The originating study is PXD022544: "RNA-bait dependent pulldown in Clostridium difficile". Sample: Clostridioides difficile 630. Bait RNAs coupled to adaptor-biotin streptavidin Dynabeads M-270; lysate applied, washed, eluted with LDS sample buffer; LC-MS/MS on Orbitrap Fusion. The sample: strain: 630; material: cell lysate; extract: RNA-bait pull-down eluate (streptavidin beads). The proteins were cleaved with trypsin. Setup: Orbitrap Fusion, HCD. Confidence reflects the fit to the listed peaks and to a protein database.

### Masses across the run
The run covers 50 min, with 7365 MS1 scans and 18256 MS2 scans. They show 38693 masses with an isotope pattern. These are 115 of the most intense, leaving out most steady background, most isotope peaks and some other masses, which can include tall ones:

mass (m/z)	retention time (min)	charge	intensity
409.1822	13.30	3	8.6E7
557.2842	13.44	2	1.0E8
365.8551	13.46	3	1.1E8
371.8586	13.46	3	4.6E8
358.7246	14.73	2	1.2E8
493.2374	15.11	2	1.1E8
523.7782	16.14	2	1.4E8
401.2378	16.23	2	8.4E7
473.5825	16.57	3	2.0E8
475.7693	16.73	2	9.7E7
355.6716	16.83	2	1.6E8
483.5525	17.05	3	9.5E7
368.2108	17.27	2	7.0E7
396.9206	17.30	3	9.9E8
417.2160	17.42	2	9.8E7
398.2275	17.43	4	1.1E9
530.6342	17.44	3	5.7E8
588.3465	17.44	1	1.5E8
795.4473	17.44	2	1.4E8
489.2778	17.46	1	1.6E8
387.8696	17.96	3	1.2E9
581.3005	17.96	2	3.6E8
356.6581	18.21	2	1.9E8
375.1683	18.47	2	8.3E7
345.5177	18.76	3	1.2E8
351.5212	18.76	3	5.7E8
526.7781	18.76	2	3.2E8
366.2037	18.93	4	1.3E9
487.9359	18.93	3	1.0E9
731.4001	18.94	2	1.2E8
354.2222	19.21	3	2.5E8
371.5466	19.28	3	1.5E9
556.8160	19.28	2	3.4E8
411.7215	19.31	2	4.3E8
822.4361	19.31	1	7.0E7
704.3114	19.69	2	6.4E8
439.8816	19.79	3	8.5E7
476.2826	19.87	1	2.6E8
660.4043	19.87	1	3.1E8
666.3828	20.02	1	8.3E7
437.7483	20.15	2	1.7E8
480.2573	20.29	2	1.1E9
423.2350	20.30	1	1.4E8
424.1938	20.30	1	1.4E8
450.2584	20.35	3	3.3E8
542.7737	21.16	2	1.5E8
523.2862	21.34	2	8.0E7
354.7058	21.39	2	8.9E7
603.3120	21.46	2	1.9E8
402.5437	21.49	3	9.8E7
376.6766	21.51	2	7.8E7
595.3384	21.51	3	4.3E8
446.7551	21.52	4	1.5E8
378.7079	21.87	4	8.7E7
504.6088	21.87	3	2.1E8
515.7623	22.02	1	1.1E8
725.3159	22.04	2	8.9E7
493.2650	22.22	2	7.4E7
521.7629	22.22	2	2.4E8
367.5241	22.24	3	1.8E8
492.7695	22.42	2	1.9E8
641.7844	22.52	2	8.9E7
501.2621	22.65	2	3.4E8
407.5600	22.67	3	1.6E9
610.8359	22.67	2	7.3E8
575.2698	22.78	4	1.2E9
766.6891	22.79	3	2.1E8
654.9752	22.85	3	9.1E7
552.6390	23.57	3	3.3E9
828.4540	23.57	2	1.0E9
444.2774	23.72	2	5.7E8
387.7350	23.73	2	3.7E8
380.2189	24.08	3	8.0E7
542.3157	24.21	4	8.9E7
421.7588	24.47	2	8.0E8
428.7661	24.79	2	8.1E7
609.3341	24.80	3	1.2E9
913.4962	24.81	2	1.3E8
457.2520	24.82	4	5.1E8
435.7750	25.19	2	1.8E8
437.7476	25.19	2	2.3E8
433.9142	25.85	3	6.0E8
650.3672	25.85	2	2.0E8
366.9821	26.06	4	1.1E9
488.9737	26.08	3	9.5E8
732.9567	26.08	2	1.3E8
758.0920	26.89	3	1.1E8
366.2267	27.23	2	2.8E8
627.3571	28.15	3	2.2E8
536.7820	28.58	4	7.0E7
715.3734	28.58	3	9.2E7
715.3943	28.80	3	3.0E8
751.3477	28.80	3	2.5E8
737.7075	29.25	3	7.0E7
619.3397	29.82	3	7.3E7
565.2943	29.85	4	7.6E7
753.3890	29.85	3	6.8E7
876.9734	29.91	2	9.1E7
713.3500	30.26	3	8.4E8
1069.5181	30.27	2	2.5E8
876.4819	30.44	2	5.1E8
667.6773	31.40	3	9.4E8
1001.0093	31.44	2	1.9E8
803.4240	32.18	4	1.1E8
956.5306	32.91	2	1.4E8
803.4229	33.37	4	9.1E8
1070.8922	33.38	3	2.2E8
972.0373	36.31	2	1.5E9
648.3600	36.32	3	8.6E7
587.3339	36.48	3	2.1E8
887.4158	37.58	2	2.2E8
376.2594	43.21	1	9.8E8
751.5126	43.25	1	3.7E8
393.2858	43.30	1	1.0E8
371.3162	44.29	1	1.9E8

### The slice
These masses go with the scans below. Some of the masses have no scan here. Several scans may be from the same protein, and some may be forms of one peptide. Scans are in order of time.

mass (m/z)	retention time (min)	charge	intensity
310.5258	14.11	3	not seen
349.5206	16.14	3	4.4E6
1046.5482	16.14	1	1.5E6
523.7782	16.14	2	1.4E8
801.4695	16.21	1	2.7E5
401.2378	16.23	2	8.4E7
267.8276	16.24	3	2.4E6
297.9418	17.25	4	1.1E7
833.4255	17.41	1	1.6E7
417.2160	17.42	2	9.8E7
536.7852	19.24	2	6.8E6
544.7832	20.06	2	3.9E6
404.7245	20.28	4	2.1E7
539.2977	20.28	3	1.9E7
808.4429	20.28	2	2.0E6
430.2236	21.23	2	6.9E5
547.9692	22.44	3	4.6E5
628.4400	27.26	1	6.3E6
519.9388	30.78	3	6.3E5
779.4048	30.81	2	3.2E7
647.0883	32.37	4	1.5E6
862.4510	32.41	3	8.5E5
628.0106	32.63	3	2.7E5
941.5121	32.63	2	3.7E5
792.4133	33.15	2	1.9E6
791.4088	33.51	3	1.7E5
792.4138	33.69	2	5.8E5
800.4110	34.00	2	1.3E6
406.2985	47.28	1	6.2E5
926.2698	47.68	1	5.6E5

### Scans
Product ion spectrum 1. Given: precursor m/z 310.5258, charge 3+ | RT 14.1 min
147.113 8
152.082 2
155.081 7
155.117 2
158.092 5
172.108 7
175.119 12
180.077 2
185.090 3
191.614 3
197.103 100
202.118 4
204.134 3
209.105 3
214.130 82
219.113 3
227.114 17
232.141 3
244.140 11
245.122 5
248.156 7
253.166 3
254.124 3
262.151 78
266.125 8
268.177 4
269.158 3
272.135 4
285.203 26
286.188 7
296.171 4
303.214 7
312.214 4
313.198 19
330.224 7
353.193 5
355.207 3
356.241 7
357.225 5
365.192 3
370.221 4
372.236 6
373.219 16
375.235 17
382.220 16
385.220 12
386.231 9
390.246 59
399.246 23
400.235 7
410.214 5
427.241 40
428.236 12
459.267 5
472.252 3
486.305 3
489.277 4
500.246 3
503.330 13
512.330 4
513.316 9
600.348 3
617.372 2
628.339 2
Likeliest peptide: GRVNLSRK
Confidence in the match: 99%
Lower-ranked matches: none
Fragment assignments: 147.113 [y(1) +K]; 303.214 [y(2) +R]; 390.246 [y(3) +S]; 503.330 [y(4) +L]; 617.372 [y(5) +N]; 214.130 [b(2) +GR]; 313.198 [b(3) +V]; 427.241 [b(4) +N]; 286.188 [y(2)-NH3]; 372.236 [y(3)-H2O]; 373.219 [y(3)-NH3]; 486.305 [y(4)-NH3]; 600.348 [y(5)-NH3]; 197.103 [b(2)-NH3]; 296.171 [b(3)-NH3]; 410.214 [b(4)-NH3]; 262.151 [b(5)-NH3++]; 285.203 [a(3)]; 399.246 [a(4)]; 244.140 [int(SR)]; 357.225 [int(LSR)]; 370.221 [int(RVN)]

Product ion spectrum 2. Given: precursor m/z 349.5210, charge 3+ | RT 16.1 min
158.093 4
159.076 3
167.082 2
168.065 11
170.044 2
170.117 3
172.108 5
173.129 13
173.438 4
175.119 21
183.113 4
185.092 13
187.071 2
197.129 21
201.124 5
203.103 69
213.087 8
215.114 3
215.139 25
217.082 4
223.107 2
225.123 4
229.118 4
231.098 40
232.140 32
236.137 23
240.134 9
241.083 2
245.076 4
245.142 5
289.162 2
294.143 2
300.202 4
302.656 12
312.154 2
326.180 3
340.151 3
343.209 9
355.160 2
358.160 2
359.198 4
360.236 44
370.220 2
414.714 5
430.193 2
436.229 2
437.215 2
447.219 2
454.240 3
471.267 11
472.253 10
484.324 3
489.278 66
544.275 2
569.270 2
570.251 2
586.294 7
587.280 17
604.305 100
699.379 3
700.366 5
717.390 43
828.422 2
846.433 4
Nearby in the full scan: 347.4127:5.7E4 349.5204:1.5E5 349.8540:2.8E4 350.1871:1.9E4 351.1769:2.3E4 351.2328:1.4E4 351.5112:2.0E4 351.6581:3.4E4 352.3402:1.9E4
Likeliest peptide: VTEIDEKGR
Confidence in the match: 99%
Lower-ranked matches: none
Fragment assignments: 175.119 [y(1) +R]; 232.140 [y(2) +G]; 360.236 [y(3) +K]; 489.278 [y(4) +E]; 245.142 [y(4)++]; 604.305 [y(5) +D]; 302.656 [y(5)++]; 717.390 [y(6) +I]; 359.198 [y(6)++]; 846.433 [y(7) +E]; 201.124 [b(2) +VT]; 158.093 [y(1)-NH3]; 215.114 [y(2)-NH3]; 343.209 [y(3)-NH3]; 172.108 [y(3)-NH3++]; 471.267 [y(4)-H2O]; 472.253 [y(4)-NH3]; 236.137 [y(4)-H2O++]; 586.294 [y(5)-H2O]; 587.280 [y(5)-NH3]; 294.143 [y(5)-NH3++]; 699.379 [y(6)-H2O]; 700.366 [y(6)-NH3]; 828.422 [y(7)-H2O]; 414.714 [y(7)-H2O++]; 183.113 [b(2)-H2O]; 312.154 [b(3)-H2O]; 173.129 [a(2)]; 203.103 [int(TE-CO)]; 213.087 [int(TE-H2O)]; 217.082 [int(DE-CO)]; 229.118 [int(ID)]; 231.098 [int(TE)]; 245.076 [int(DE)]; 340.151 [int(EID-H2O)]; 358.160 [int(EID)]; 430.193 [int(DEKG)]

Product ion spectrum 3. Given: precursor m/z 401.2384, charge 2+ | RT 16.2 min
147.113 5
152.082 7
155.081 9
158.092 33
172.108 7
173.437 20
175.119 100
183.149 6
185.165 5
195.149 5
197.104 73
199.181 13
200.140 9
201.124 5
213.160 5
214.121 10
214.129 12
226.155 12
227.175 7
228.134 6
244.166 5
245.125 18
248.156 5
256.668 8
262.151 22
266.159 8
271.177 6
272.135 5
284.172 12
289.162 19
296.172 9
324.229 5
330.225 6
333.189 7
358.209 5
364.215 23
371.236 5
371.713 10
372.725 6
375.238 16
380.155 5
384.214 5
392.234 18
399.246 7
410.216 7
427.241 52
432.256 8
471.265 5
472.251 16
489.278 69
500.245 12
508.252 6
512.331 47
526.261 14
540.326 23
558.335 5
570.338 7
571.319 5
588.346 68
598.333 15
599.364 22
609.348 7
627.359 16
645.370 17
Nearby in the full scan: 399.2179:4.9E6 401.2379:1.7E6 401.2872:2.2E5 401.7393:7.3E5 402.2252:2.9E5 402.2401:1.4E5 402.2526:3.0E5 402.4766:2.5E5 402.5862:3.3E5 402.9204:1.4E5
Against scan 1, this peptide measures about 128.09 Da lighter. Recurring here: that scan's b(2) and b(4). Shifted by that mass: scan 1's y(2) to 175.119 (y(1) here), y(3) to 262.151 (y(2) here), y(4) to 375.238 (y(3) here), y(5) to 489.278 (y(4) here).
Likeliest peptide: GRVNLSR
Confidence in the match: 99%
Lower-ranked matches: none
Fragment assignments: 175.119 [y(1) +R]; 262.151 [y(2) +S]; 375.238 [y(3) +L]; 489.278 [y(4) +N]; 588.346 [y(5) +V]; 372.725 [y(6)++ +R]; 214.129 [b(2) +GR]; 427.241 [b(4) +VN]; 214.121 [b(4)++]; 540.326 [b(5) +L]; 627.359 [b(6) +S]; 158.092 [y(1)-NH3]; 245.125 [y(2)-NH3]; 358.209 [y(3)-NH3]; 471.265 [y(4)-H2O]; 472.251 [y(4)-NH3]; 570.338 [y(5)-H2O]; 571.319 [y(5)-NH3]; 364.215 [y(6)-NH3++]; 197.104 [b(2)-NH3]; 296.172 [b(3)-NH3]; 410.216 [b(4)-NH3]; 609.348 [b(6)-H2O]; 399.246 [a(4)]; 512.331 [a(5)]; 599.364 [a(6)]; 392.234 [prec-H2O++]; 200.140 [int(NL-CO)]; 201.124 [int(LS)]; 228.134 [int(NL)]

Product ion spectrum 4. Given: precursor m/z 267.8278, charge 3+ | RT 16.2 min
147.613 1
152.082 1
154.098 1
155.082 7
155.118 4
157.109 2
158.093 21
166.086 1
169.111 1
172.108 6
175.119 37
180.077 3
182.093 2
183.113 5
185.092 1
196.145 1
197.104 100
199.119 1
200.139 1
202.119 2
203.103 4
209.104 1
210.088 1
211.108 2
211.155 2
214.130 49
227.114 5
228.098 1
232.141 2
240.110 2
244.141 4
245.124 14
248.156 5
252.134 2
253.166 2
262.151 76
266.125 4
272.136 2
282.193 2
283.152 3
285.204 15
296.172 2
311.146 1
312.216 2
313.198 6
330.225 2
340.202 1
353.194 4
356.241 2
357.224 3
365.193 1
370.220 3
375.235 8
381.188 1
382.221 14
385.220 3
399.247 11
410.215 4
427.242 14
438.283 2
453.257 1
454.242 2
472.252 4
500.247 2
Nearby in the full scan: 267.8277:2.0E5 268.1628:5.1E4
Same neutral mass as scan 3, at another charge and at about the same time. Shared peaks include that scan's b(2), b(4), y(1), y(2) and y(3).
Likeliest peptide: GRVNLSR
Confidence in the match: 98%
Lower-ranked matches: none
Fragment assignments: 175.119 [y(1) +R]; 262.151 [y(2) +S]; 375.235 [y(3) +L]; 214.130 [b(2) +GR]; 313.198 [b(3) +V]; 427.242 [b(4) +N]; 157.109 [y(1)-H2O]; 158.093 [y(1)-NH3]; 244.141 [y(2)-H2O]; 245.124 [y(2)-NH3]; 357.224 [y(3)-H2O]; 472.252 [y(4)-NH3]; 197.104 [b(2)-NH3]; 296.172 [b(3)-NH3]; 410.215 [b(4)-NH3]; 285.204 [a(3)]; 399.247 [a(4)]; 370.220 [int(RVN)]

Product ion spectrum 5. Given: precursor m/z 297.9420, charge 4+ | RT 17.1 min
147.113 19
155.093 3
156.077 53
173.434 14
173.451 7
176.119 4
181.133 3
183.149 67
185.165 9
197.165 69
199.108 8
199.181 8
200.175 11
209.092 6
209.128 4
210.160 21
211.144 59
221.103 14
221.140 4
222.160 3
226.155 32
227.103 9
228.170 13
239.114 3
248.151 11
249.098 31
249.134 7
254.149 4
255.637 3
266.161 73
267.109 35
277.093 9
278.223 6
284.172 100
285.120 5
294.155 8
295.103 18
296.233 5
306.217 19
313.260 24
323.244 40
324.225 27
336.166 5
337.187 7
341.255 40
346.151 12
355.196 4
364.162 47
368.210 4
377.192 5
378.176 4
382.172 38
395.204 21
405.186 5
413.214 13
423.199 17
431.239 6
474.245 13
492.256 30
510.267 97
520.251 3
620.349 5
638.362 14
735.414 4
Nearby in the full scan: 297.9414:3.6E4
Likeliest peptide: KVLLPKPEHK
Confidence in the match: 99%
Lower-ranked matches: none
Fragment assignments: 147.113 [y(1) +K]; 284.172 [y(2) +H]; 413.214 [y(3) +E]; 510.267 [y(4) +P]; 255.637 [y(4)++]; 638.362 [y(5) +K]; 735.414 [y(6) +P]; 368.210 [y(6)++]; 228.170 [b(2) +KV]; 341.255 [b(3) +L]; 266.161 [y(2)-H2O]; 395.204 [y(3)-H2O]; 492.256 [y(4)-H2O]; 620.349 [y(5)-H2O]; 210.160 [b(2)-H2O]; 211.144 [b(2)-NH3]; 323.244 [b(3)-H2O]; 324.225 [b(3)-NH3]; 200.175 [a(2)]; 313.260 [a(3)]; 199.108 [int(PE-CO)]; 209.092 [int(PE-H2O)]; 226.155 [int(PK)]; 227.103 [int(PE)]; 239.114 [int(EH-CO)]; 249.098 [int(EH-H2O)]; 267.109 [int(EH)]; 337.187 [int(KPE-H2O)]; 346.151 [int(PEH-H2O)]; 355.196 [int(KPE)]; 364.162 [int(PEH)]

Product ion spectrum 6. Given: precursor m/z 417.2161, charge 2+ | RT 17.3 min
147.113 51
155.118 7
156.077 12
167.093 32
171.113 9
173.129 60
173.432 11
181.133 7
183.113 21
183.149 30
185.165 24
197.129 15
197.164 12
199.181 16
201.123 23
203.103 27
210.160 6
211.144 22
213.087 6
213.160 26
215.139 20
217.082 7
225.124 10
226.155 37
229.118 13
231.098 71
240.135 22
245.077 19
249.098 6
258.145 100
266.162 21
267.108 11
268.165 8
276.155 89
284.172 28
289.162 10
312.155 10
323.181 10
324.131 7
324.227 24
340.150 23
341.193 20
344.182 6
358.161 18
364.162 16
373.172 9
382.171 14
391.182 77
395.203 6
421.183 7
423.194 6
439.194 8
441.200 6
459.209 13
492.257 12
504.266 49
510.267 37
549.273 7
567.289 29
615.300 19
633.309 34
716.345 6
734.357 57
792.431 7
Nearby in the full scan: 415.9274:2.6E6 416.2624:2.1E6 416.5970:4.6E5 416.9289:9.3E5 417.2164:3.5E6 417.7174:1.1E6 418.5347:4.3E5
Relative to scan 2, the neutral mass is about 213.12 Da lighter. Shared peaks include scan 2's b(2). Shifted by that mass: scan 2's y(3) to 147.113 (y(1) here), y(4) to 276.155 (y(2) here), y(5) to 391.182 (y(3) here), y(6) to 504.266 (y(4) here), y(7) to 633.309 (y(5) here).
Likeliest peptide: VTEIDEK
Confidence in the match: 99%
Lower-ranked matches: none
Fragment assignments: 147.113 [y(1) +K]; 276.155 [y(2) +E]; 391.182 [y(3) +D]; 504.266 [y(4) +I]; 633.309 [y(5) +E]; 734.357 [y(6) +T]; 201.123 [b(2) +VT]; 258.145 [y(2)-H2O]; 373.172 [y(3)-H2O]; 615.300 [y(5)-H2O]; 716.345 [y(6)-H2O]; 183.113 [b(2)-H2O]; 312.155 [b(3)-H2O]; 173.129 [a(2)]; 203.103 [int(TE-CO)]; 213.087 [int(TE-H2O)]; 217.082 [int(DE-CO)]; 229.118 [int(ID)]; 231.098 [int(TE)]; 245.077 [int(DE)]; 340.150 [int(EID-H2O)]; 344.182 [int(TEI)]; 358.161 [int(EID)]; 459.209 [int(TEID)]

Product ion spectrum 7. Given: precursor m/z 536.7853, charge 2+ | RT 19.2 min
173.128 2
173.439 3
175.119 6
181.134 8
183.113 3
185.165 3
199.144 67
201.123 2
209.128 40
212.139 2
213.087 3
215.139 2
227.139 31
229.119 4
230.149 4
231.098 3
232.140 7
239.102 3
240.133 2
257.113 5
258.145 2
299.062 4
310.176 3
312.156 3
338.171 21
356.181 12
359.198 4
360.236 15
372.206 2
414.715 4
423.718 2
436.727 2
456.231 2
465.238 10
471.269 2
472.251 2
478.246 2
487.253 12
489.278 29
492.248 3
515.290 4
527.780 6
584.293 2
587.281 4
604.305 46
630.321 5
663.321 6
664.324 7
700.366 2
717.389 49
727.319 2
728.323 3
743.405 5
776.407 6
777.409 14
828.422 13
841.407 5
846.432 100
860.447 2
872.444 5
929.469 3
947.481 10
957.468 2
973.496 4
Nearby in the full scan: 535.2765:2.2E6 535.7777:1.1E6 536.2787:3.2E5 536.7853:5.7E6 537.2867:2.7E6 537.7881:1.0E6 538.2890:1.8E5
Compared with scan 2, this peptide measures about 26.01 Da heavier. The peaks in common include scan 2's y(1), y(2), y(3), y(4), y(5), y(6), y(6)++ and y(7). Shifted by that mass: scan 2's b(2) to 227.139.
Likeliest peptide: [Delta:H(2)C(2)]-VTEIDEKGR
Confidence in the match: 80%
Lower-ranked matches: none of these (20%)
Fragment assignments: 175.119 [y(1) +R]; 232.140 [y(2) +G]; 360.236 [y(3) +K]; 489.278 [y(4) +E]; 604.305 [y(5) +D]; 717.389 [y(6) +I]; 359.198 [y(6)++]; 846.432 [y(7) +E]; 423.718 [y(7)++]; 947.481 [y(8) +T]; 227.139 [b(2) +[Delta:H(2)C(2)]-VT]; 356.181 [b(3) +E]; 584.293 [b(5) +ID]; 471.269 [y(4)-H2O]; 472.251 [y(4)-NH3]; 587.281 [y(5)-NH3]; 700.366 [y(6)-NH3]; 828.422 [y(7)-H2O]; 414.715 [y(7)-H2O++]; 929.469 [y(8)-H2O]; 465.238 [y(8)-H2O++]; 209.128 [b(2)-H2O]; 338.171 [b(3)-H2O]; 199.144 [a(2)]; 527.780 [prec-H2O++]; 201.123 [int(ID-CO)]; 213.087 [int(TE-H2O)]; 229.119 [int(ID)]; 230.149 [int(EK-CO)]; 231.098 [int(TE)]; 240.133 [int(EK-H2O)]; 258.145 [int(EK)]

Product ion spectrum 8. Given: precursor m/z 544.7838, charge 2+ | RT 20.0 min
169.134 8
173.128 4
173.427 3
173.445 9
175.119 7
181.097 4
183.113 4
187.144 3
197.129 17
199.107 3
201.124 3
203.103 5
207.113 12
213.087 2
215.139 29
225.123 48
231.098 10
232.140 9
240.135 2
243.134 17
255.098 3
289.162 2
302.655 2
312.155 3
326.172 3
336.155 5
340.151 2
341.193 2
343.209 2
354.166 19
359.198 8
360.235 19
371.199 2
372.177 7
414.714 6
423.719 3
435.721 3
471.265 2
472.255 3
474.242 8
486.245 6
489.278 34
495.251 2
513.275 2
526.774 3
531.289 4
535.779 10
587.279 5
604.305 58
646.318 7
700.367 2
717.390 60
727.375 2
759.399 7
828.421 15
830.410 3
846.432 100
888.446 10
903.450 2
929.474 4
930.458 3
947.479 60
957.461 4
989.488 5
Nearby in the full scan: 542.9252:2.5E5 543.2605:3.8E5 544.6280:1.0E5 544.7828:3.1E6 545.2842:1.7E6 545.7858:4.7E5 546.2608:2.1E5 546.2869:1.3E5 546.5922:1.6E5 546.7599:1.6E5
Likeliest peptide: no reliable match

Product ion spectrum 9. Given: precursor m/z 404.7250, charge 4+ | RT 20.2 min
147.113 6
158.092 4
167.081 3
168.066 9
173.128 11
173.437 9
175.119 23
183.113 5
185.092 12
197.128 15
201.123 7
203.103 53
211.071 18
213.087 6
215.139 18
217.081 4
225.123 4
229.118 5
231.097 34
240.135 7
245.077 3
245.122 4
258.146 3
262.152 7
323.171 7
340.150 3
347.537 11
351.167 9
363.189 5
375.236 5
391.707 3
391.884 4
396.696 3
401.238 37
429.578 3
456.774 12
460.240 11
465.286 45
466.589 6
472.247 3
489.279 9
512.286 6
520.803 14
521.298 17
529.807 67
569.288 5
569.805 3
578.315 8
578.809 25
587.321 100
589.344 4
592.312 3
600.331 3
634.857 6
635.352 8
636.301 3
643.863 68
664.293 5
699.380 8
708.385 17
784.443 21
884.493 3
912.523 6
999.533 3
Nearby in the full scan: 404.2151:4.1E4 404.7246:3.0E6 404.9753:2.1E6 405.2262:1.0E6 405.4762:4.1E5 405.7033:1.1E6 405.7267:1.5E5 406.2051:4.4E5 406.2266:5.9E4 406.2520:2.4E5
Relative to scan 2, the neutral mass is about 569.33 Da heavier. Recurring here: that scan's b(2) and y(1). Moved by the same mass, divided by the ion's charge: scan 2's y(4)++ to 529.807 (y(9)++ here), y(5)++ to 587.321 (y(10)++ here), y(6)++ to 643.863 (y(11)++ here).
Likeliest peptide: VTEIDEKGRVNLSR
Confidence in the match: 99%
Lower-ranked matches: none
Fragment assignments: 175.119 [y(1) +R]; 262.152 [y(2) +S]; 375.236 [y(3) +L]; 489.279 [y(4) +N]; 401.238 [y(7)++ +GRV]; 465.286 [y(8)++ +K]; 529.807 [y(9)++ +E]; 587.321 [y(10)++ +D]; 391.884 [y(10)+++]; 643.863 [y(11)++ +I]; 429.578 [y(11)+++]; 708.385 [y(12)++ +E]; 201.123 [b(2) +VT]; 158.092 [y(1)-NH3]; 245.122 [y(2)-NH3]; 472.247 [y(4)-NH3]; 784.443 [y(7)-NH3]; 456.774 [y(8)-NH3++]; 520.803 [y(9)-H2O++]; 521.298 [y(9)-NH3++]; 578.315 [y(10)-H2O++]; 578.809 [y(10)-NH3++]; 634.857 [y(11)-H2O++]; 635.352 [y(11)-NH3++]; 699.380 [y(12)-H2O++]; 183.113 [b(2)-H2O]; 173.128 [a(2)]; 203.103 [int(TE-CO)]; 213.087 [int(TE-H2O)]; 217.081 [int(DE-CO)]; 229.118 [int(ID)]; 231.097 [int(TE)]; 240.135 [int(EK-H2O)]; 245.077 [int(DE)]; 258.146 [int(EK)]

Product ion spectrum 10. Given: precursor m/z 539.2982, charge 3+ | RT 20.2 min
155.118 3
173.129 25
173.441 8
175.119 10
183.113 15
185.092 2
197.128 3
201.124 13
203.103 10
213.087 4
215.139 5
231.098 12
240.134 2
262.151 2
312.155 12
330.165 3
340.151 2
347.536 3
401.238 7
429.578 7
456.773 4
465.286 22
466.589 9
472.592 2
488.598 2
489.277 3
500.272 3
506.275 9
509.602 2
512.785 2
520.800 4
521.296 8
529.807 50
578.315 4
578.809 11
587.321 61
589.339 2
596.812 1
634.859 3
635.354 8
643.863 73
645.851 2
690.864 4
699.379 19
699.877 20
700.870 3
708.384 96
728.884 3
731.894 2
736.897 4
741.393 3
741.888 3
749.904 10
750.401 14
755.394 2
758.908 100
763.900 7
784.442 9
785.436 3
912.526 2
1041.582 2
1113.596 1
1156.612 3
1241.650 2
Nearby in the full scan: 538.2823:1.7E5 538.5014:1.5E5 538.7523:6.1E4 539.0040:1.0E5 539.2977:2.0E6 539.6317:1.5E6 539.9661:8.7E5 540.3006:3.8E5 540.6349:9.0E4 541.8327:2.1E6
Same neutral mass as scan 9, in a different charge state and at about the same time. Shared peaks include that scan's y(4), y(7)++, y(8)++, y(9)++, y(10)++, y(11)++, y(11)+++ and y(12)++.
Likeliest peptide: VTEIDEKGRVNLSR
Confidence in the match: 99%
Lower-ranked matches: none
Fragment assignments: 175.119 [y(1) +R]; 262.151 [y(2) +S]; 489.277 [y(4) +NL]; 401.238 [y(7)++ +GRV]; 465.286 [y(8)++ +K]; 529.807 [y(9)++ +E]; 587.321 [y(10)++ +D]; 643.863 [y(11)++ +I]; 429.578 [y(11)+++]; 708.384 [y(12)++ +E]; 472.592 [y(12)+++]; 758.908 [y(13)++ +T]; 506.275 [y(13)+++]; 201.124 [b(2) +VT]; 330.165 [b(3) +E]; 1241.650 [b(11)]; 784.442 [y(7)-NH3]; 456.773 [y(8)-NH3++]; 1041.582 [y(9)-NH3]; 520.800 [y(9)-H2O++]; 521.296 [y(9)-NH3++]; 1156.612 [y(10)-NH3]; 578.315 [y(10)-H2O++]; 578.809 [y(10)-NH3++]; 634.859 [y(11)-H2O++]; 635.354 [y(11)-NH3++]; 699.379 [y(12)-H2O++]; 699.877 [y(12)-NH3++]; 749.904 [y(13)-H2O++]; 750.401 [y(13)-NH3++]; 183.113 [b(2)-H2O]; 312.155 [b(3)-H2O]; 173.129 [a(2)]; 203.103 [int(TE-CO)]; 213.087 [int(TE-H2O)]; 231.098 [int(TE)]

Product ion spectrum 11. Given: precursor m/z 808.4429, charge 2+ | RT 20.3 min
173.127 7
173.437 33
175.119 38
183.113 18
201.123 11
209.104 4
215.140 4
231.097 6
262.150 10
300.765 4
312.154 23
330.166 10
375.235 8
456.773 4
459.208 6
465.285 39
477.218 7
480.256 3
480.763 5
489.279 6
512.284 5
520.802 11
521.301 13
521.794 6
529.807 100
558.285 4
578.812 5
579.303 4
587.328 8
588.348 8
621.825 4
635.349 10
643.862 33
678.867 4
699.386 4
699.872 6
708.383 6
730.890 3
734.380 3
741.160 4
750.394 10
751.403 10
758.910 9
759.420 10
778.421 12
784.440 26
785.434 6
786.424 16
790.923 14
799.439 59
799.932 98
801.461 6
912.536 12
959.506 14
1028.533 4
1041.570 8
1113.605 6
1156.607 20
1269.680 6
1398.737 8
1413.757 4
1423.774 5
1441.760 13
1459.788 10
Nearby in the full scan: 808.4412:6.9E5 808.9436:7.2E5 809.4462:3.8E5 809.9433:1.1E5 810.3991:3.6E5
The same neutral mass as scan 9, at another charge and at about the same time. Shared peaks include scan 9's y(2), y(3), y(4), y(8)++, y(9)++, y(10)++, y(11)++ and y(12)++.
Likeliest peptide: VTEIDEKGRVNLSR
Confidence in the match: 99%
Lower-ranked matches: none
Fragment assignments: 175.119 [y(1) +R]; 262.150 [y(2) +S]; 375.235 [y(3) +L]; 489.279 [y(4) +N]; 588.348 [y(5) +V]; 801.461 [y(7) +GR]; 465.285 [y(8)++ +K]; 529.807 [y(9)++ +E]; 587.328 [y(10)++ +D]; 643.862 [y(11)++ +I]; 708.383 [y(12)++ +E]; 758.910 [y(13)++ +T]; 201.123 [b(2) +VT]; 330.166 [b(3) +E]; 558.285 [b(5) +ID]; 1028.533 [b(9)]; 1441.760 [b(13)]; 784.440 [y(7)-NH3]; 912.536 [y(8)-NH3]; 456.773 [y(8)-NH3++]; 1041.570 [y(9)-NH3]; 520.802 [y(9)-H2O++]; 521.301 [y(9)-NH3++]; 1156.607 [y(10)-NH3]; 578.812 [y(10)-NH3++]; 1269.680 [y(11)-NH3]; 635.349 [y(11)-NH3++]; 1398.737 [y(12)-NH3]; 699.386 [y(12)-H2O++]; 699.872 [y(12)-NH3++]; 750.394 [y(13)-NH3++]; 183.113 [b(2)-H2O]; 312.154 [b(3)-H2O]; 1423.774 [b(13)-H2O]; 173.127 [a(2)]; 799.439 [prec-H2O++]; 799.932 [prec-NH3++]; 231.097 [int(TE)]; 459.208 [int(TEID)]

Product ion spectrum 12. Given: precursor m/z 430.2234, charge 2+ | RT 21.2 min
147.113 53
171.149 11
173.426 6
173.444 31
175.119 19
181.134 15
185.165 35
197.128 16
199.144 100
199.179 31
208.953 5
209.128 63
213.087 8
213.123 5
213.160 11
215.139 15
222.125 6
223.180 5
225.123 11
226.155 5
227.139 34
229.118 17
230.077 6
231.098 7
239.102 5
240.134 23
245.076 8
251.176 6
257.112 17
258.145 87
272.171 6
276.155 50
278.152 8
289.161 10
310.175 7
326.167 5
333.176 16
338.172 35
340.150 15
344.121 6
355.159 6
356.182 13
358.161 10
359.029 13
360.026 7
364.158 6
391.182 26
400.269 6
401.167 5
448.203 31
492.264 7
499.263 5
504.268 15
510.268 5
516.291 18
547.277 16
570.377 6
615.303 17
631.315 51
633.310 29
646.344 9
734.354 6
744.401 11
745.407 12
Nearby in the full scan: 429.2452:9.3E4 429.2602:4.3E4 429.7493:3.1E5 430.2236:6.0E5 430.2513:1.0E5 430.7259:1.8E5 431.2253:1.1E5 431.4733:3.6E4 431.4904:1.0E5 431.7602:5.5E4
Relative to scan 6, the neutral mass is about 26.01 Da heavier. Recurring here: that scan's y(1), y(2), y(3), y(4), y(5) and y(6). Moved by the same mass: that scan's b(2) to 227.139.
Likeliest peptide: [Delta:H(2)C(2)]-VTEIDEK
Confidence in the match: 90%
Lower-ranked matches: none
Fragment assignments: 147.113 [y(1) +K]; 276.155 [y(2) +E]; 391.182 [y(3) +D]; 504.268 [y(4) +I]; 633.310 [y(5) +E]; 734.354 [y(6) +T]; 227.139 [b(2) +[Delta:H(2)C(2)]-VT]; 356.182 [b(3) +E]; 258.145 [y(2)-H2O]; 615.303 [y(5)-H2O]; 209.128 [b(2)-H2O]; 338.172 [b(3)-H2O]; 199.144 [a(2)]; 213.087 [int(TE-H2O)]; 229.118 [int(ID)]; 231.098 [int(TE)]; 245.076 [int(DE)]; 340.150 [int(EID-H2O)]; 358.161 [int(EID)]

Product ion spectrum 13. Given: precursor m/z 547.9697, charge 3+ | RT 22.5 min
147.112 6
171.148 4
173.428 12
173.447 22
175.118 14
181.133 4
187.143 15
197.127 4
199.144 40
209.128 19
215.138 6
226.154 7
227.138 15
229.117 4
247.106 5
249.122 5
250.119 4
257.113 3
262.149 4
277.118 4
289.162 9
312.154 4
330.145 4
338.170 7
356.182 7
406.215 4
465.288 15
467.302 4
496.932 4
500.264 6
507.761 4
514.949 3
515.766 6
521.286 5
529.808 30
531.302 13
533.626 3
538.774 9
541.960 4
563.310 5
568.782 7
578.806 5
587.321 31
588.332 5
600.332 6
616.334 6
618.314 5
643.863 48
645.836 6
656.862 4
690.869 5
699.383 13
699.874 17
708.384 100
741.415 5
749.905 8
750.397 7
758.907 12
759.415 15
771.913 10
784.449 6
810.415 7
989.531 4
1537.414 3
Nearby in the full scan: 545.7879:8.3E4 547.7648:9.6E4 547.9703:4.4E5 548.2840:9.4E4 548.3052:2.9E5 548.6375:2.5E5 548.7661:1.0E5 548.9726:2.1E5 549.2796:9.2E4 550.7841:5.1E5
Compared with scan 10, the neutral mass is about 26.01 Da heavier. The peaks in common include that scan's y(1), y(2), y(8)++, y(9)++, y(10)++, y(11)++, y(12)++ and y(13)++. Moved by the same mass: scan 10's b(2) to 227.138, b(3) to 356.182.
Likeliest peptide: [Delta:H(2)C(2)]-VTEIDEKGRVNLSR
Confidence in the match: 80%
Lower-ranked matches: none of these (20%)
Fragment assignments: 175.118 [y(1) +R]; 262.149 [y(2) +S]; 465.288 [y(8)++]; 529.808 [y(9)++ +E]; 587.321 [y(10)++ +D]; 643.863 [y(11)++ +I]; 708.384 [y(12)++ +E]; 758.907 [y(13)++ +T]; 227.138 [b(2) +[Delta:H(2)C(2)]-VT]; 356.182 [b(3) +E]; 784.449 [y(7)-NH3]; 578.806 [y(10)-NH3++]; 699.383 [y(12)-H2O++]; 699.874 [y(12)-NH3++]; 749.905 [y(13)-H2O++]; 750.397 [y(13)-NH3++]; 209.128 [b(2)-H2O]; 338.170 [b(3)-H2O]; 199.144 [a(2)]; 541.960 [prec-H2O+++]; 229.117 [int(ID)]; 759.415 [y(13)++ 13C]

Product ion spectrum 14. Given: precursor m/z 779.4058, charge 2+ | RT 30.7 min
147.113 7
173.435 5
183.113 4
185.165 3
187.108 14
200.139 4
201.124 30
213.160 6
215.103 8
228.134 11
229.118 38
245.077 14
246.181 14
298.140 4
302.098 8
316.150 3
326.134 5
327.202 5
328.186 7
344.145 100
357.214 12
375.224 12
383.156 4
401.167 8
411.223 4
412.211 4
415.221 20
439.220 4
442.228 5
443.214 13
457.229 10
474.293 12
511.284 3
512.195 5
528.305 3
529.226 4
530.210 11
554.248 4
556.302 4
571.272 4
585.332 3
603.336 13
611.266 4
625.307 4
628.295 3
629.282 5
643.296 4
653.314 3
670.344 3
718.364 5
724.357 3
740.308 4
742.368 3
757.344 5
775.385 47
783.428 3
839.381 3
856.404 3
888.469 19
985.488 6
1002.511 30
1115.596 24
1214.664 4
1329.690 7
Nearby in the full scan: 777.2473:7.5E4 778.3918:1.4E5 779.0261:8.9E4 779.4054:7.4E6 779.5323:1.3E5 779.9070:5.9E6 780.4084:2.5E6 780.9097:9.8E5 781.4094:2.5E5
Likeliest peptide: VEDVLNIGDEVEVK
Confidence in the match: 99%
Lower-ranked matches: none
Fragment assignments: 147.113 [y(1) +K]; 246.181 [y(2) +V]; 375.224 [y(3) +E]; 474.293 [y(4) +V]; 603.336 [y(5) +E]; 718.364 [y(6) +D]; 775.385 [y(7) +G]; 888.469 [y(8) +I]; 1002.511 [y(9) +N]; 1115.596 [y(10) +L]; 1214.664 [y(11) +V]; 1329.690 [y(12) +D]; 229.118 [b(2) +VE]; 344.145 [b(3) +D]; 443.214 [b(4) +V]; 556.302 [b(5) +L]; 670.344 [b(6) +N]; 783.428 [b(7) +I]; 357.214 [y(3)-H2O]; 985.488 [y(9)-NH3]; 326.134 [b(3)-H2O]; 653.314 [b(6)-NH3]; 201.124 [a(2)]; 316.150 [a(3)]; 415.221 [a(4)]; 528.305 [a(5)]; 185.165 [int(VL-CO)]; 187.108 [int(DV-CO)]; 200.139 [int(LN-CO)]; 213.160 [int(VL)]; 215.103 [int(DV)]; 228.134 [int(LN)]; 245.077 [int(ED)]; 302.098 [int(GDE)]; 327.202 [int(VLN)]; 328.186 [int(DVL)]; 401.167 [int(GDEV)]; 442.228 [int(DVLN)]; 457.229 [int(EDVL)]

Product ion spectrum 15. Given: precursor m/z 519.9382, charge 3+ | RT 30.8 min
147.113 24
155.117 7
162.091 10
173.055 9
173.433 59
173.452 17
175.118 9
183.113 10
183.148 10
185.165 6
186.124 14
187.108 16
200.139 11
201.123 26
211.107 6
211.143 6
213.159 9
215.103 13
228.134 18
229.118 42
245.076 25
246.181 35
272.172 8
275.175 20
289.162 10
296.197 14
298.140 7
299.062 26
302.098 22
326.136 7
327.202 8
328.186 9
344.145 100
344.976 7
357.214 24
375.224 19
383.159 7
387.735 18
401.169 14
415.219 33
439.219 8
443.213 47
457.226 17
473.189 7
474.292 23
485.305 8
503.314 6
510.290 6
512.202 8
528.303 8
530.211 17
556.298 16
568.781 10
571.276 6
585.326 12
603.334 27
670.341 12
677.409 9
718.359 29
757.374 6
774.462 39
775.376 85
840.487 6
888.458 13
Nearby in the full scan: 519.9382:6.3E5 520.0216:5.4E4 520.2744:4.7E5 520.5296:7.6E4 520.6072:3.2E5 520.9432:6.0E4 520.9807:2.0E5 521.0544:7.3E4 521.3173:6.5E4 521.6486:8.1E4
Same neutral mass as scan 14, in a different charge state and at about the same time. Recurring here: that scan's b(6), y(1), y(2), y(3), y(4), y(5), y(6) and y(7).
Likeliest peptide: VEDVLNIGDEVEVK
Confidence in the match: 99%
Lower-ranked matches: none
Fragment assignments: 147.113 [y(1) +K]; 246.181 [y(2) +V]; 375.224 [y(3) +E]; 474.292 [y(4) +V]; 603.334 [y(5) +E]; 718.359 [y(6) +D]; 775.376 [y(7) +G]; 229.118 [b(2) +VE]; 344.145 [b(3) +D]; 443.213 [b(4) +V]; 556.298 [b(5) +L]; 670.341 [b(6) +N]; 357.214 [y(3)-H2O]; 585.326 [y(5)-H2O]; 757.374 [y(7)-H2O]; 211.107 [b(2)-H2O]; 326.136 [b(3)-H2O]; 201.123 [a(2)]; 415.219 [a(4)]; 528.303 [a(5)]; 173.055 [int(GD)]; 185.165 [int(VL-CO)]; 187.108 [int(DV-CO)]; 200.139 [int(LN-CO)]; 213.159 [int(VL)]; 215.103 [int(DV)]; 228.134 [int(LN)]; 245.076 [int(ED)]; 302.098 [int(GDE)]; 327.202 [int(VLN)]; 328.186 [int(DVL)]; 401.169 [int(GDEV)]; 457.226 [int(EDVL)]; 473.189 [int(DEVE)]

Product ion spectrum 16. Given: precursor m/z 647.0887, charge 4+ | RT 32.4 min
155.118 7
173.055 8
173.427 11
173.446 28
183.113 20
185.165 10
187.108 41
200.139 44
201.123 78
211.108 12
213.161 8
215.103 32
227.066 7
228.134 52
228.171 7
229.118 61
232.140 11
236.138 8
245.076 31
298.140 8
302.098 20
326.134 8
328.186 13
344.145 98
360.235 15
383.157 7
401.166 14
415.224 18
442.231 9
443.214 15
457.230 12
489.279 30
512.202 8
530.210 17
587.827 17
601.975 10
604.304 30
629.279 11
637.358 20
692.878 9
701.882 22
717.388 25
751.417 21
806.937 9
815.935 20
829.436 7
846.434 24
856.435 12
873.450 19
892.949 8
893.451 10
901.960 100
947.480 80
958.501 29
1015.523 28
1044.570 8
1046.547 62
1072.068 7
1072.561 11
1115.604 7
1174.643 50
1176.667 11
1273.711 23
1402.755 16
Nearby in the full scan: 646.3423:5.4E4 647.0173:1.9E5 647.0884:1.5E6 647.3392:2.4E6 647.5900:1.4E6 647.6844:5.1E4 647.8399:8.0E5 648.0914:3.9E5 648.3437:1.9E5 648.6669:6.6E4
Compared with scan 14, the neutral mass is about 1027.53 Da heavier. Shared peaks include that scan's b(2), b(3) and b(4). Shifted by that mass: that scan's y(1) to 1174.643 (y(10) here), y(2) to 1273.711 (y(11) here), y(3) to 1402.755 (y(12) here).
Likeliest peptide: VEDVLNIGDEVEVKVTEIDEKGR
Confidence in the match: 99%
Lower-ranked matches: none
Fragment assignments: 232.140 [y(2) +GR]; 360.235 [y(3) +K]; 489.279 [y(4) +E]; 604.304 [y(5) +D]; 717.388 [y(6) +I]; 846.434 [y(7) +E]; 947.480 [y(8) +T]; 1046.547 [y(9) +V]; 1174.643 [y(10) +K]; 587.827 [y(10)++]; 1273.711 [y(11) +V]; 637.358 [y(11)++]; 1402.755 [y(12) +E]; 701.882 [y(12)++]; 751.417 [y(13)++ +V]; 815.935 [y(14)++ +E]; 873.450 [y(15)++ +D]; 901.960 [y(16)++ +G]; 958.501 [y(17)++ +I]; 1015.523 [y(18)++ +N]; 1072.068 [y(19)++ +L]; 229.118 [b(2) +VE]; 344.145 [b(3) +D]; 443.214 [b(4) +V]; 236.138 [y(4)-H2O++]; 692.878 [y(12)-H2O++]; 806.937 [y(14)-H2O++]; 892.949 [y(16)-H2O++]; 893.451 [y(16)-NH3++]; 211.108 [b(2)-H2O]; 326.134 [b(3)-H2O]; 201.123 [a(2)]; 173.055 [int(GD)]; 185.165 [int(VL-CO)]; 187.108 [int(DV-CO)]; 200.139 [int(LN-CO)]; 213.161 [int(VL)]; 215.103 [int(DV)]; 227.066 [int(ED-H2O)]; 228.134 [int(LN)]; 228.171 [int(VK)]; 245.076 [int(ED)]; 302.098 [int(GDE)]; 328.186 [int(DVL)]; 401.166 [int(GDEV)]; 442.231 [int(DVLN)]; 457.230 [int(EDVL)]; 1072.561 [y(19)++ 13C]

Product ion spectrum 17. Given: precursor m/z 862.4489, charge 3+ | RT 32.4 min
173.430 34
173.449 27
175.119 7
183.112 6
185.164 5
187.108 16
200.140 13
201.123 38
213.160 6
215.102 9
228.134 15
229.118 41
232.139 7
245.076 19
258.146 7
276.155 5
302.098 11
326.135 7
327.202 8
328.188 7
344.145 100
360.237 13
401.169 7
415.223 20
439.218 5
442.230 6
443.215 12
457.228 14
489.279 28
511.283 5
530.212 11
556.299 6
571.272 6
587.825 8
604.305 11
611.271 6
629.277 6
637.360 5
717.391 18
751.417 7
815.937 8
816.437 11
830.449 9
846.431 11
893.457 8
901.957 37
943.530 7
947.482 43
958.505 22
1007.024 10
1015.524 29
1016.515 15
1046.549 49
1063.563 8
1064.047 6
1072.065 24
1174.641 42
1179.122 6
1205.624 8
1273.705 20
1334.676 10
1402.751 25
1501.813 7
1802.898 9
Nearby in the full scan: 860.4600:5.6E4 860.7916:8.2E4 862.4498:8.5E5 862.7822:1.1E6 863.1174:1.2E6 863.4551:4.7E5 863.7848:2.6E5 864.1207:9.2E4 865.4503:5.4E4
Same neutral mass as scan 16, at another charge and at about the same time. The peaks in common include that scan's y(11)++, y(12), y(13)++, y(14)++, y(16)++, y(17)++, y(18)++ and y(19)++.
Likeliest peptide: VEDVLNIGDEVEVKVTEIDEKGR
Confidence in the match: 99%
Lower-ranked matches: none
Fragment assignments: 175.119 [y(1) +R]; 232.139 [y(2) +G]; 360.237 [y(3) +K]; 489.279 [y(4) +E]; 604.305 [y(5) +D]; 717.391 [y(6) +I]; 846.431 [y(7) +E]; 947.482 [y(8) +T]; 1046.549 [y(9) +V]; 1174.641 [y(10) +K]; 587.825 [y(10)++]; 1273.705 [y(11) +V]; 637.360 [y(11)++]; 1402.751 [y(12) +E]; 1501.813 [y(13) +V]; 751.417 [y(13)++]; 815.937 [y(14)++ +E]; 1802.898 [y(16) +GD]; 901.957 [y(16)++]; 958.505 [y(17)++ +I]; 1015.524 [y(18)++ +N]; 1072.065 [y(19)++ +L]; 1179.122 [y(21)++ +DV]; 229.118 [b(2) +VE]; 344.145 [b(3) +D]; 443.215 [b(4) +V]; 556.299 [b(5) +L]; 893.457 [y(16)-NH3++]; 1007.024 [y(18)-NH3++]; 1063.563 [y(19)-NH3++]; 326.135 [b(3)-H2O]; 201.123 [a(2)]; 185.164 [int(VL-CO)]; 187.108 [int(DV-CO)]; 200.140 [int(LN-CO)]; 213.160 [int(VL)]; 215.102 [int(DV)]; 228.134 [int(LN)]; 245.076 [int(ED)]; 258.146 [int(EK)]; 302.098 [int(GDE)]; 327.202 [int(VLN)]; 328.188 [int(DVL)]; 401.169 [int(GDEV)]; 442.230 [int(DVLN)]; 457.228 [int(EDVL)]; 816.437 [y(14)++ 13C]

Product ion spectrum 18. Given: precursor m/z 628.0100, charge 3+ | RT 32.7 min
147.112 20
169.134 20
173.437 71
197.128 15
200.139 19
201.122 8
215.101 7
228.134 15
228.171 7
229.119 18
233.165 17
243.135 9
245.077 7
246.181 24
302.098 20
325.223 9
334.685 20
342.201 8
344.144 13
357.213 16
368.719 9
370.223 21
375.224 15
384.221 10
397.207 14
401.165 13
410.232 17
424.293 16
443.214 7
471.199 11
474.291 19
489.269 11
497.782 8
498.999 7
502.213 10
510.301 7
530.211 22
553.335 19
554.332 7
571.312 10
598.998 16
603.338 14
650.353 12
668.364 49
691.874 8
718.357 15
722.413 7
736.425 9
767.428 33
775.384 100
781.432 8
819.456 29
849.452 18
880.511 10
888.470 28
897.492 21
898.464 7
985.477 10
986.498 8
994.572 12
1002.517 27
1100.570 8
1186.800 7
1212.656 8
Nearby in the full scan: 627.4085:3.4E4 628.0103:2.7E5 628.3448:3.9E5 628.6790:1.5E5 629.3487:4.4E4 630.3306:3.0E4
Compared with scan 14, the neutral mass is about 324.21 Da heavier. Shared peaks include that scan's y(2), y(3), y(4), y(5), y(6), y(7), y(8) and y(9). Shifted by that mass: scan 14's b(2) to 553.335 (b(5) here), b(3) to 668.364 (b(6) here), b(4) to 767.428 (b(7) here), b(5) to 880.511 (b(8) here), b(6) to 994.572 (b(9) here).
Likeliest peptide: [Delta:H(2)C(2)]-VAKVEDVLNIGDEVEVK
Confidence in the match: 85%
Lower-ranked matches: none of these (15%)
Fragment assignments: 147.112 [y(1) +K]; 246.181 [y(2) +V]; 375.224 [y(3) +E]; 474.291 [y(4) +V]; 603.338 [y(5) +E]; 718.357 [y(6) +D]; 775.384 [y(7) +G]; 888.470 [y(8) +I]; 1002.517 [y(9) +N]; 197.128 [b(2) +[Delta:H(2)C(2)]-VA]; 325.223 [b(3) +K]; 424.293 [b(4) +V]; 553.335 [b(5) +E]; 668.364 [b(6) +D]; 334.685 [b(6)++]; 767.428 [b(7) +V]; 384.221 [b(7)++]; 880.511 [b(8) +L]; 994.572 [b(9) +N]; 497.782 [b(9)++]; 554.332 [b(10)++ +I]; 228.171 [y(2)-H2O]; 357.213 [y(3)-H2O]; 985.477 [y(9)-NH3]; 650.353 [b(6)-H2O]; 489.269 [b(9)-NH3++]; 169.134 [a(2)]; 200.139 [int(AK)]; 201.122 [int(VE-CO)]; 215.101 [int(DV)]; 228.134 [int(LN)]; 229.119 [int(VE)]; 245.077 [int(ED)]; 302.098 [int(GDE)]; 344.144 [int(VED)]; 401.165 [int(GDEV)]; 443.214 [int(VEDV)]

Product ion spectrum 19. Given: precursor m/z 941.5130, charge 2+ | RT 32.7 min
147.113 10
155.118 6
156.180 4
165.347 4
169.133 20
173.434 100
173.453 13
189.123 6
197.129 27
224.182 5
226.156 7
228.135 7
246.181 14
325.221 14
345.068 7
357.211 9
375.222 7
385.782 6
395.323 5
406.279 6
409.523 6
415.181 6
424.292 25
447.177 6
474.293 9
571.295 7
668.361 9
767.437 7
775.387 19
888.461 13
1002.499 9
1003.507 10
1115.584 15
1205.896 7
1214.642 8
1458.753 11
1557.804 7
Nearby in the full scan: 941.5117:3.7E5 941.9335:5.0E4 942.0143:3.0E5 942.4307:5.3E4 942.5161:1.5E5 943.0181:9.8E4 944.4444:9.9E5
Same neutral mass as scan 18, in a different charge state and at about the same time. Shared peaks include that scan's b(7), y(1), y(2), y(3), y(4), y(7), y(8) and y(9).
Likeliest peptide: [Delta:H(2)C(2)]-VAKVEDVLNIGDEVEVK
Confidence in the match: 90%
Lower-ranked matches: none
Fragment assignments: 147.113 [y(1) +K]; 246.181 [y(2) +V]; 375.222 [y(3) +E]; 474.293 [y(4) +V]; 775.387 [y(7) +GDE]; 888.461 [y(8) +I]; 1002.499 [y(9) +N]; 1115.584 [y(10) +L]; 1214.642 [y(11) +V]; 1458.753 [y(13) +ED]; 1557.804 [y(14) +V]; 197.129 [b(2) +[Delta:H(2)C(2)]-VA]; 325.221 [b(3) +K]; 424.292 [b(4) +V]; 668.361 [b(6) +ED]; 767.437 [b(7) +V]; 357.211 [y(3)-H2O]; 406.279 [b(4)-H2O]; 169.133 [a(2)]; 228.135 [int(LN)]; 415.181 [int(IGDE)]; 1003.507 [y(9) 13C]

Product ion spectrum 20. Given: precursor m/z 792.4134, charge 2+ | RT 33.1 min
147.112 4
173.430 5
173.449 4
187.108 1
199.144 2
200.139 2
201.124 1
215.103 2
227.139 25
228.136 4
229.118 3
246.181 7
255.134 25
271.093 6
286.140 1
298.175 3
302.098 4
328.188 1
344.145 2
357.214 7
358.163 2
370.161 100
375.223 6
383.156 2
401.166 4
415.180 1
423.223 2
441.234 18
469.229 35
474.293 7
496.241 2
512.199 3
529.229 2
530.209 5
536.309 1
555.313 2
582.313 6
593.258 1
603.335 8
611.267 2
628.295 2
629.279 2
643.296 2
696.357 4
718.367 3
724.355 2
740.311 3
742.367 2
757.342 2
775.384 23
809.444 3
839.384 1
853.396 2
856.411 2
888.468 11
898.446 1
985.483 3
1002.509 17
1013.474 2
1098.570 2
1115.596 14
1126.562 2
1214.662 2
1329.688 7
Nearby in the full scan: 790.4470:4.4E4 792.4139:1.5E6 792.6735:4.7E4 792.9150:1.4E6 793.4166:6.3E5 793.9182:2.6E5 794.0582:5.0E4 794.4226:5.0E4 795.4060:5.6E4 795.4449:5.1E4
Against scan 14, this peptide measures about 26.02 Da heavier. Recurring here: that scan's y(5), y(6), y(7), y(8), y(9), y(10), y(11) and y(12). Moved by the same mass: scan 14's b(2) to 255.134, b(3) to 370.161, b(4) to 469.229, b(5) to 582.313, b(6) to 696.357.
Likeliest peptide: [Delta:H(2)C(2)]-VEDVLNIGDEVEVK
Confidence in the match: 90%
Lower-ranked matches: none
Fragment assignments: 147.112 [y(1) +K]; 246.181 [y(2) +V]; 375.223 [y(3) +E]; 474.293 [y(4) +V]; 603.335 [y(5) +E]; 718.367 [y(6) +D]; 775.384 [y(7) +G]; 888.468 [y(8) +I]; 1002.509 [y(9) +N]; 1115.596 [y(10) +L]; 1214.662 [y(11) +V]; 1329.688 [y(12) +D]; 255.134 [b(2) +[Delta:H(2)C(2)]-VE]; 370.161 [b(3) +D]; 469.229 [b(4) +V]; 582.313 [b(5) +L]; 696.357 [b(6) +N]; 809.444 [b(7) +I]; 357.214 [y(3)-H2O]; 985.483 [y(9)-NH3]; 1098.570 [y(10)-NH3]; 227.139 [a(2)]; 441.234 [a(4)]; 187.108 [int(DV-CO)]; 200.139 [int(LN-CO)]; 201.124 [int(EV-CO)]; 215.103 [int(DV)]; 228.136 [int(LN)]; 229.118 [int(EV)]; 286.140 [int(IGD)]; 302.098 [int(GDE)]; 328.188 [int(DVL)]; 344.145 [int(EDV)]; 358.163 [int(EVE)]; 401.166 [int(GDEV)]; 415.180 [int(IGDE)]

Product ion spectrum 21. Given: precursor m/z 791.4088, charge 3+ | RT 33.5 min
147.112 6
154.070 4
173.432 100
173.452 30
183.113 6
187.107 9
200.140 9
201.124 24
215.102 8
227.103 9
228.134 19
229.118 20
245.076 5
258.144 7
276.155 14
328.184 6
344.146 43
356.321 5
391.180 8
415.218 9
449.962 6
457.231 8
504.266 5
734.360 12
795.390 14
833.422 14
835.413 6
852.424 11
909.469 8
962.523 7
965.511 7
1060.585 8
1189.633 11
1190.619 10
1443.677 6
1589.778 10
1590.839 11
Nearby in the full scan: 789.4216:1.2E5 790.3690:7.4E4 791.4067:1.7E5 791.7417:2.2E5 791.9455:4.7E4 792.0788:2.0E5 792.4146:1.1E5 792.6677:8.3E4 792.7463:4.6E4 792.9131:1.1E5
Against scan 17, this peptide measures about 213.12 Da lighter. The peaks in common include scan 17's b(2) and b(3). Moved by the same mass: that scan's y(3) to 147.112 (y(1) here), y(4) to 276.155 (y(2) here), y(5) to 391.180 (y(3) here), y(6) to 504.266 (y(4) here), y(8) to 734.360 (y(6) here).
Likeliest peptide: VEDVLNIGDEVEVKVTEIDEK
Confidence in the match: 99%
Lower-ranked matches: none
Fragment assignments: 147.112 [y(1) +K]; 276.155 [y(2) +E]; 391.180 [y(3) +D]; 504.266 [y(4) +I]; 734.360 [y(6) +TE]; 833.422 [y(7) +V]; 1060.585 [y(9) +VK]; 1189.633 [y(10) +E]; 1589.778 [y(14)]; 795.390 [y(14)++]; 965.511 [y(17)++ +LNI]; 229.118 [b(2) +VE]; 344.146 [b(3) +D]; 258.144 [y(2)-H2O]; 201.124 [a(2)]; 187.107 [int(DV-CO)]; 200.140 [int(LN-CO)]; 215.102 [int(DV)]; 228.134 [int(LN)]; 245.076 [int(ED)]; 328.184 [int(DVL)]; 457.231 [int(EDVL)]

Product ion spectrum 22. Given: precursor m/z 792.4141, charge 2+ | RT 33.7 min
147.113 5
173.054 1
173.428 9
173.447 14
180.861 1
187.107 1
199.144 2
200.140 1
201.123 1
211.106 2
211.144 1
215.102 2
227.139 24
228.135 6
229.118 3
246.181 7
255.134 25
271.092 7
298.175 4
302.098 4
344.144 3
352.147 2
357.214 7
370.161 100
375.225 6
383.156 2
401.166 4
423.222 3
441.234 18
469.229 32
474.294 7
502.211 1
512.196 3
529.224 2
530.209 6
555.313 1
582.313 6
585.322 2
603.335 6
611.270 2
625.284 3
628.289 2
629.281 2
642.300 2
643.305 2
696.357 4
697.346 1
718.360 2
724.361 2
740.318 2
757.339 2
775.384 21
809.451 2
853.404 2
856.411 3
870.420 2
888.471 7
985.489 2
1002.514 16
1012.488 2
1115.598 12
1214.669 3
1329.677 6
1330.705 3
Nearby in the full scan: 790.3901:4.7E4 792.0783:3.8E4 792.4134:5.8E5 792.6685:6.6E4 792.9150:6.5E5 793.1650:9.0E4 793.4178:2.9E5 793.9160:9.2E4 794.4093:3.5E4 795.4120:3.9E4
The same precursor as scan 20. Recurring here: scan 20's y(5), y(6), y(7), y(8), y(9), y(10), y(11) and y(12).
Likeliest peptide: [Delta:H(2)C(2)]-VEDVLNIGDEVEVK
Confidence in the match: 85%
Lower-ranked matches: none of these (15%)
Fragment assignments: 147.113 [y(1) +K]; 246.181 [y(2) +V]; 375.225 [y(3) +E]; 474.294 [y(4) +V]; 603.335 [y(5) +E]; 718.360 [y(6) +D]; 775.384 [y(7) +G]; 888.471 [y(8) +I]; 1002.514 [y(9) +N]; 1115.598 [y(10) +L]; 1214.669 [y(11) +V]; 1329.677 [y(12) +D]; 255.134 [b(2) +[Delta:H(2)C(2)]-VE]; 370.161 [b(3) +D]; 469.229 [b(4) +V]; 582.313 [b(5) +L]; 696.357 [b(6) +N]; 357.214 [y(3)-H2O]; 585.322 [y(5)-H2O]; 985.489 [y(9)-NH3]; 352.147 [b(3)-H2O]; 227.139 [a(2)]; 441.234 [a(4)]; 173.054 [int(GD)]; 187.107 [int(DV-CO)]; 200.140 [int(LN-CO)]; 201.123 [int(EV-CO)]; 211.106 [int(EV-H2O)]; 215.102 [int(DV)]; 228.135 [int(LN)]; 229.118 [int(EV)]; 302.098 [int(GDE)]; 344.144 [int(EDV)]; 401.166 [int(GDEV)]

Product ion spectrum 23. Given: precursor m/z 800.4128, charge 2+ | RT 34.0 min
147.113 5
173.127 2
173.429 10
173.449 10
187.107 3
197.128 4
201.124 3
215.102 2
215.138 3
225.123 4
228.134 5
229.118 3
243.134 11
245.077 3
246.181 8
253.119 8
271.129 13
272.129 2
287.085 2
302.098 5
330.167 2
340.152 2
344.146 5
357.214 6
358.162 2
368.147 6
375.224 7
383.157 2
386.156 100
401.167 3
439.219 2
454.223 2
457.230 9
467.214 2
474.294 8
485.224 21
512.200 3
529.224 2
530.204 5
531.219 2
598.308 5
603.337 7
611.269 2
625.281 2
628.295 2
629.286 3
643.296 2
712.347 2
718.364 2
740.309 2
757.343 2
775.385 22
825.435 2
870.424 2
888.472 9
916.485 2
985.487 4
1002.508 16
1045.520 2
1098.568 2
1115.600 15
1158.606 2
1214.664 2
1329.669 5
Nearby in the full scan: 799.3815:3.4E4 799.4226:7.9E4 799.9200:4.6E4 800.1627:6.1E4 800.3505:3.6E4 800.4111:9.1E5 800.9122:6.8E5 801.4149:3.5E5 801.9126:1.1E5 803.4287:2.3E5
Against scan 14, this peptide measures about 42.01 Da heavier. Shared peaks include that scan's y(4), y(5), y(6), y(7), y(8), y(9), y(10) and y(11). Moved by the same mass: scan 14's b(2) to 271.129, b(3) to 386.156, b(4) to 485.224, b(5) to 598.308, b(6) to 712.347.
Likeliest peptide: [Acetyl]-VEDVLNIGDEVEVK
Confidence in the match: 80%
Lower-ranked matches: none of these (20%)
Fragment assignments: 147.113 [y(1) +K]; 246.181 [y(2) +V]; 375.224 [y(3) +E]; 474.294 [y(4) +V]; 603.337 [y(5) +E]; 718.364 [y(6) +D]; 775.385 [y(7) +G]; 888.472 [y(8) +I]; 1002.508 [y(9) +N]; 1115.600 [y(10) +L]; 1214.664 [y(11) +V]; 271.129 [b(2) +[Acetyl]-VE]; 386.156 [b(3) +D]; 485.224 [b(4) +V]; 598.308 [b(5) +L]; 712.347 [b(6) +N]; 825.435 [b(7) +I]; 357.214 [y(3)-H2O]; 985.487 [y(9)-NH3]; 1098.568 [y(10)-NH3]; 253.119 [b(2)-H2O]; 368.147 [b(3)-H2O]; 467.214 [b(4)-H2O]; 243.134 [a(2)]; 358.162 [a(3)]; 457.230 [a(4)]; 187.107 [int(DV-CO)]; 201.124 [int(EV-CO)]; 215.102 [int(DV)]; 228.134 [int(LN)]; 229.118 [int(EV)]; 245.077 [int(ED)]; 302.098 [int(GDE)]; 344.146 [int(EDV)]; 401.167 [int(GDEV)]

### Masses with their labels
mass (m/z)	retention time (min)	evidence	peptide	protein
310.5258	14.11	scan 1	GRVNLSRK	pnp
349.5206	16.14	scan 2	VTEIDEKGR	pnp
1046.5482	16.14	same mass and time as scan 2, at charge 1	VTEIDEKGR	pnp
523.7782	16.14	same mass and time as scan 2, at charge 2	VTEIDEKGR	pnp
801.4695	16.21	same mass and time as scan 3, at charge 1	GRVNLSR	pnp
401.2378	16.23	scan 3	GRVNLSR	pnp
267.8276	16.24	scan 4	GRVNLSR	pnp
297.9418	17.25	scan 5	KVLLPKPEHK	pnp
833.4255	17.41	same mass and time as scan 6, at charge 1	VTEIDEK	pnp
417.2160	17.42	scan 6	VTEIDEK	pnp
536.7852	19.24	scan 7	[Delta:H(2)C(2)]-VTEIDEKGR (uncertain)	pnp, if the peptide is right
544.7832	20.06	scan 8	unknown	-
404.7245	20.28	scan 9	VTEIDEKGRVNLSR	pnp
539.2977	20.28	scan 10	VTEIDEKGRVNLSR	pnp
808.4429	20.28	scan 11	VTEIDEKGRVNLSR	pnp
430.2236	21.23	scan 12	[Delta:H(2)C(2)]-VTEIDEK	pnp
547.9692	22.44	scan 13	[Delta:H(2)C(2)]-VTEIDEKGRVNLSR (uncertain)	pnp, if the peptide is right
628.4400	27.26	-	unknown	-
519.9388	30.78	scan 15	VEDVLNIGDEVEVK	pnp
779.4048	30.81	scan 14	VEDVLNIGDEVEVK	pnp
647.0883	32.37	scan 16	VEDVLNIGDEVEVKVTEIDEKGR	pnp
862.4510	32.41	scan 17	VEDVLNIGDEVEVKVTEIDEKGR	pnp
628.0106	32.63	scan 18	[Delta:H(2)C(2)]-VAKVEDVLNIGDEVEVK	pnp
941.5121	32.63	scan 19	[Delta:H(2)C(2)]-VAKVEDVLNIGDEVEVK	pnp
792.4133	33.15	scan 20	[Delta:H(2)C(2)]-VEDVLNIGDEVEVK	pnp
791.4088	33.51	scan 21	VEDVLNIGDEVEVKVTEIDEK	pnp
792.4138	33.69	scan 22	[Delta:H(2)C(2)]-VEDVLNIGDEVEVK	pnp
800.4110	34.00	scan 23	[Acetyl]-VEDVLNIGDEVEVK (uncertain)	pnp, if the peptide is right
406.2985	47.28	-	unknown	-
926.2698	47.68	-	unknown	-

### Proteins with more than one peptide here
- Scans 1, 2, 3, 4, 5, 6, 9, 10, 11, 12, 14, 15, 16, 17, 18, 19, 20, 21 and 22: 10 peptides of Polyribonucleotide nucleotidyltransferase (pnp, Q18BI4). These scans cover residues 661-701 of its 703 residues. Scans 7, 13 and 23 may belong here too.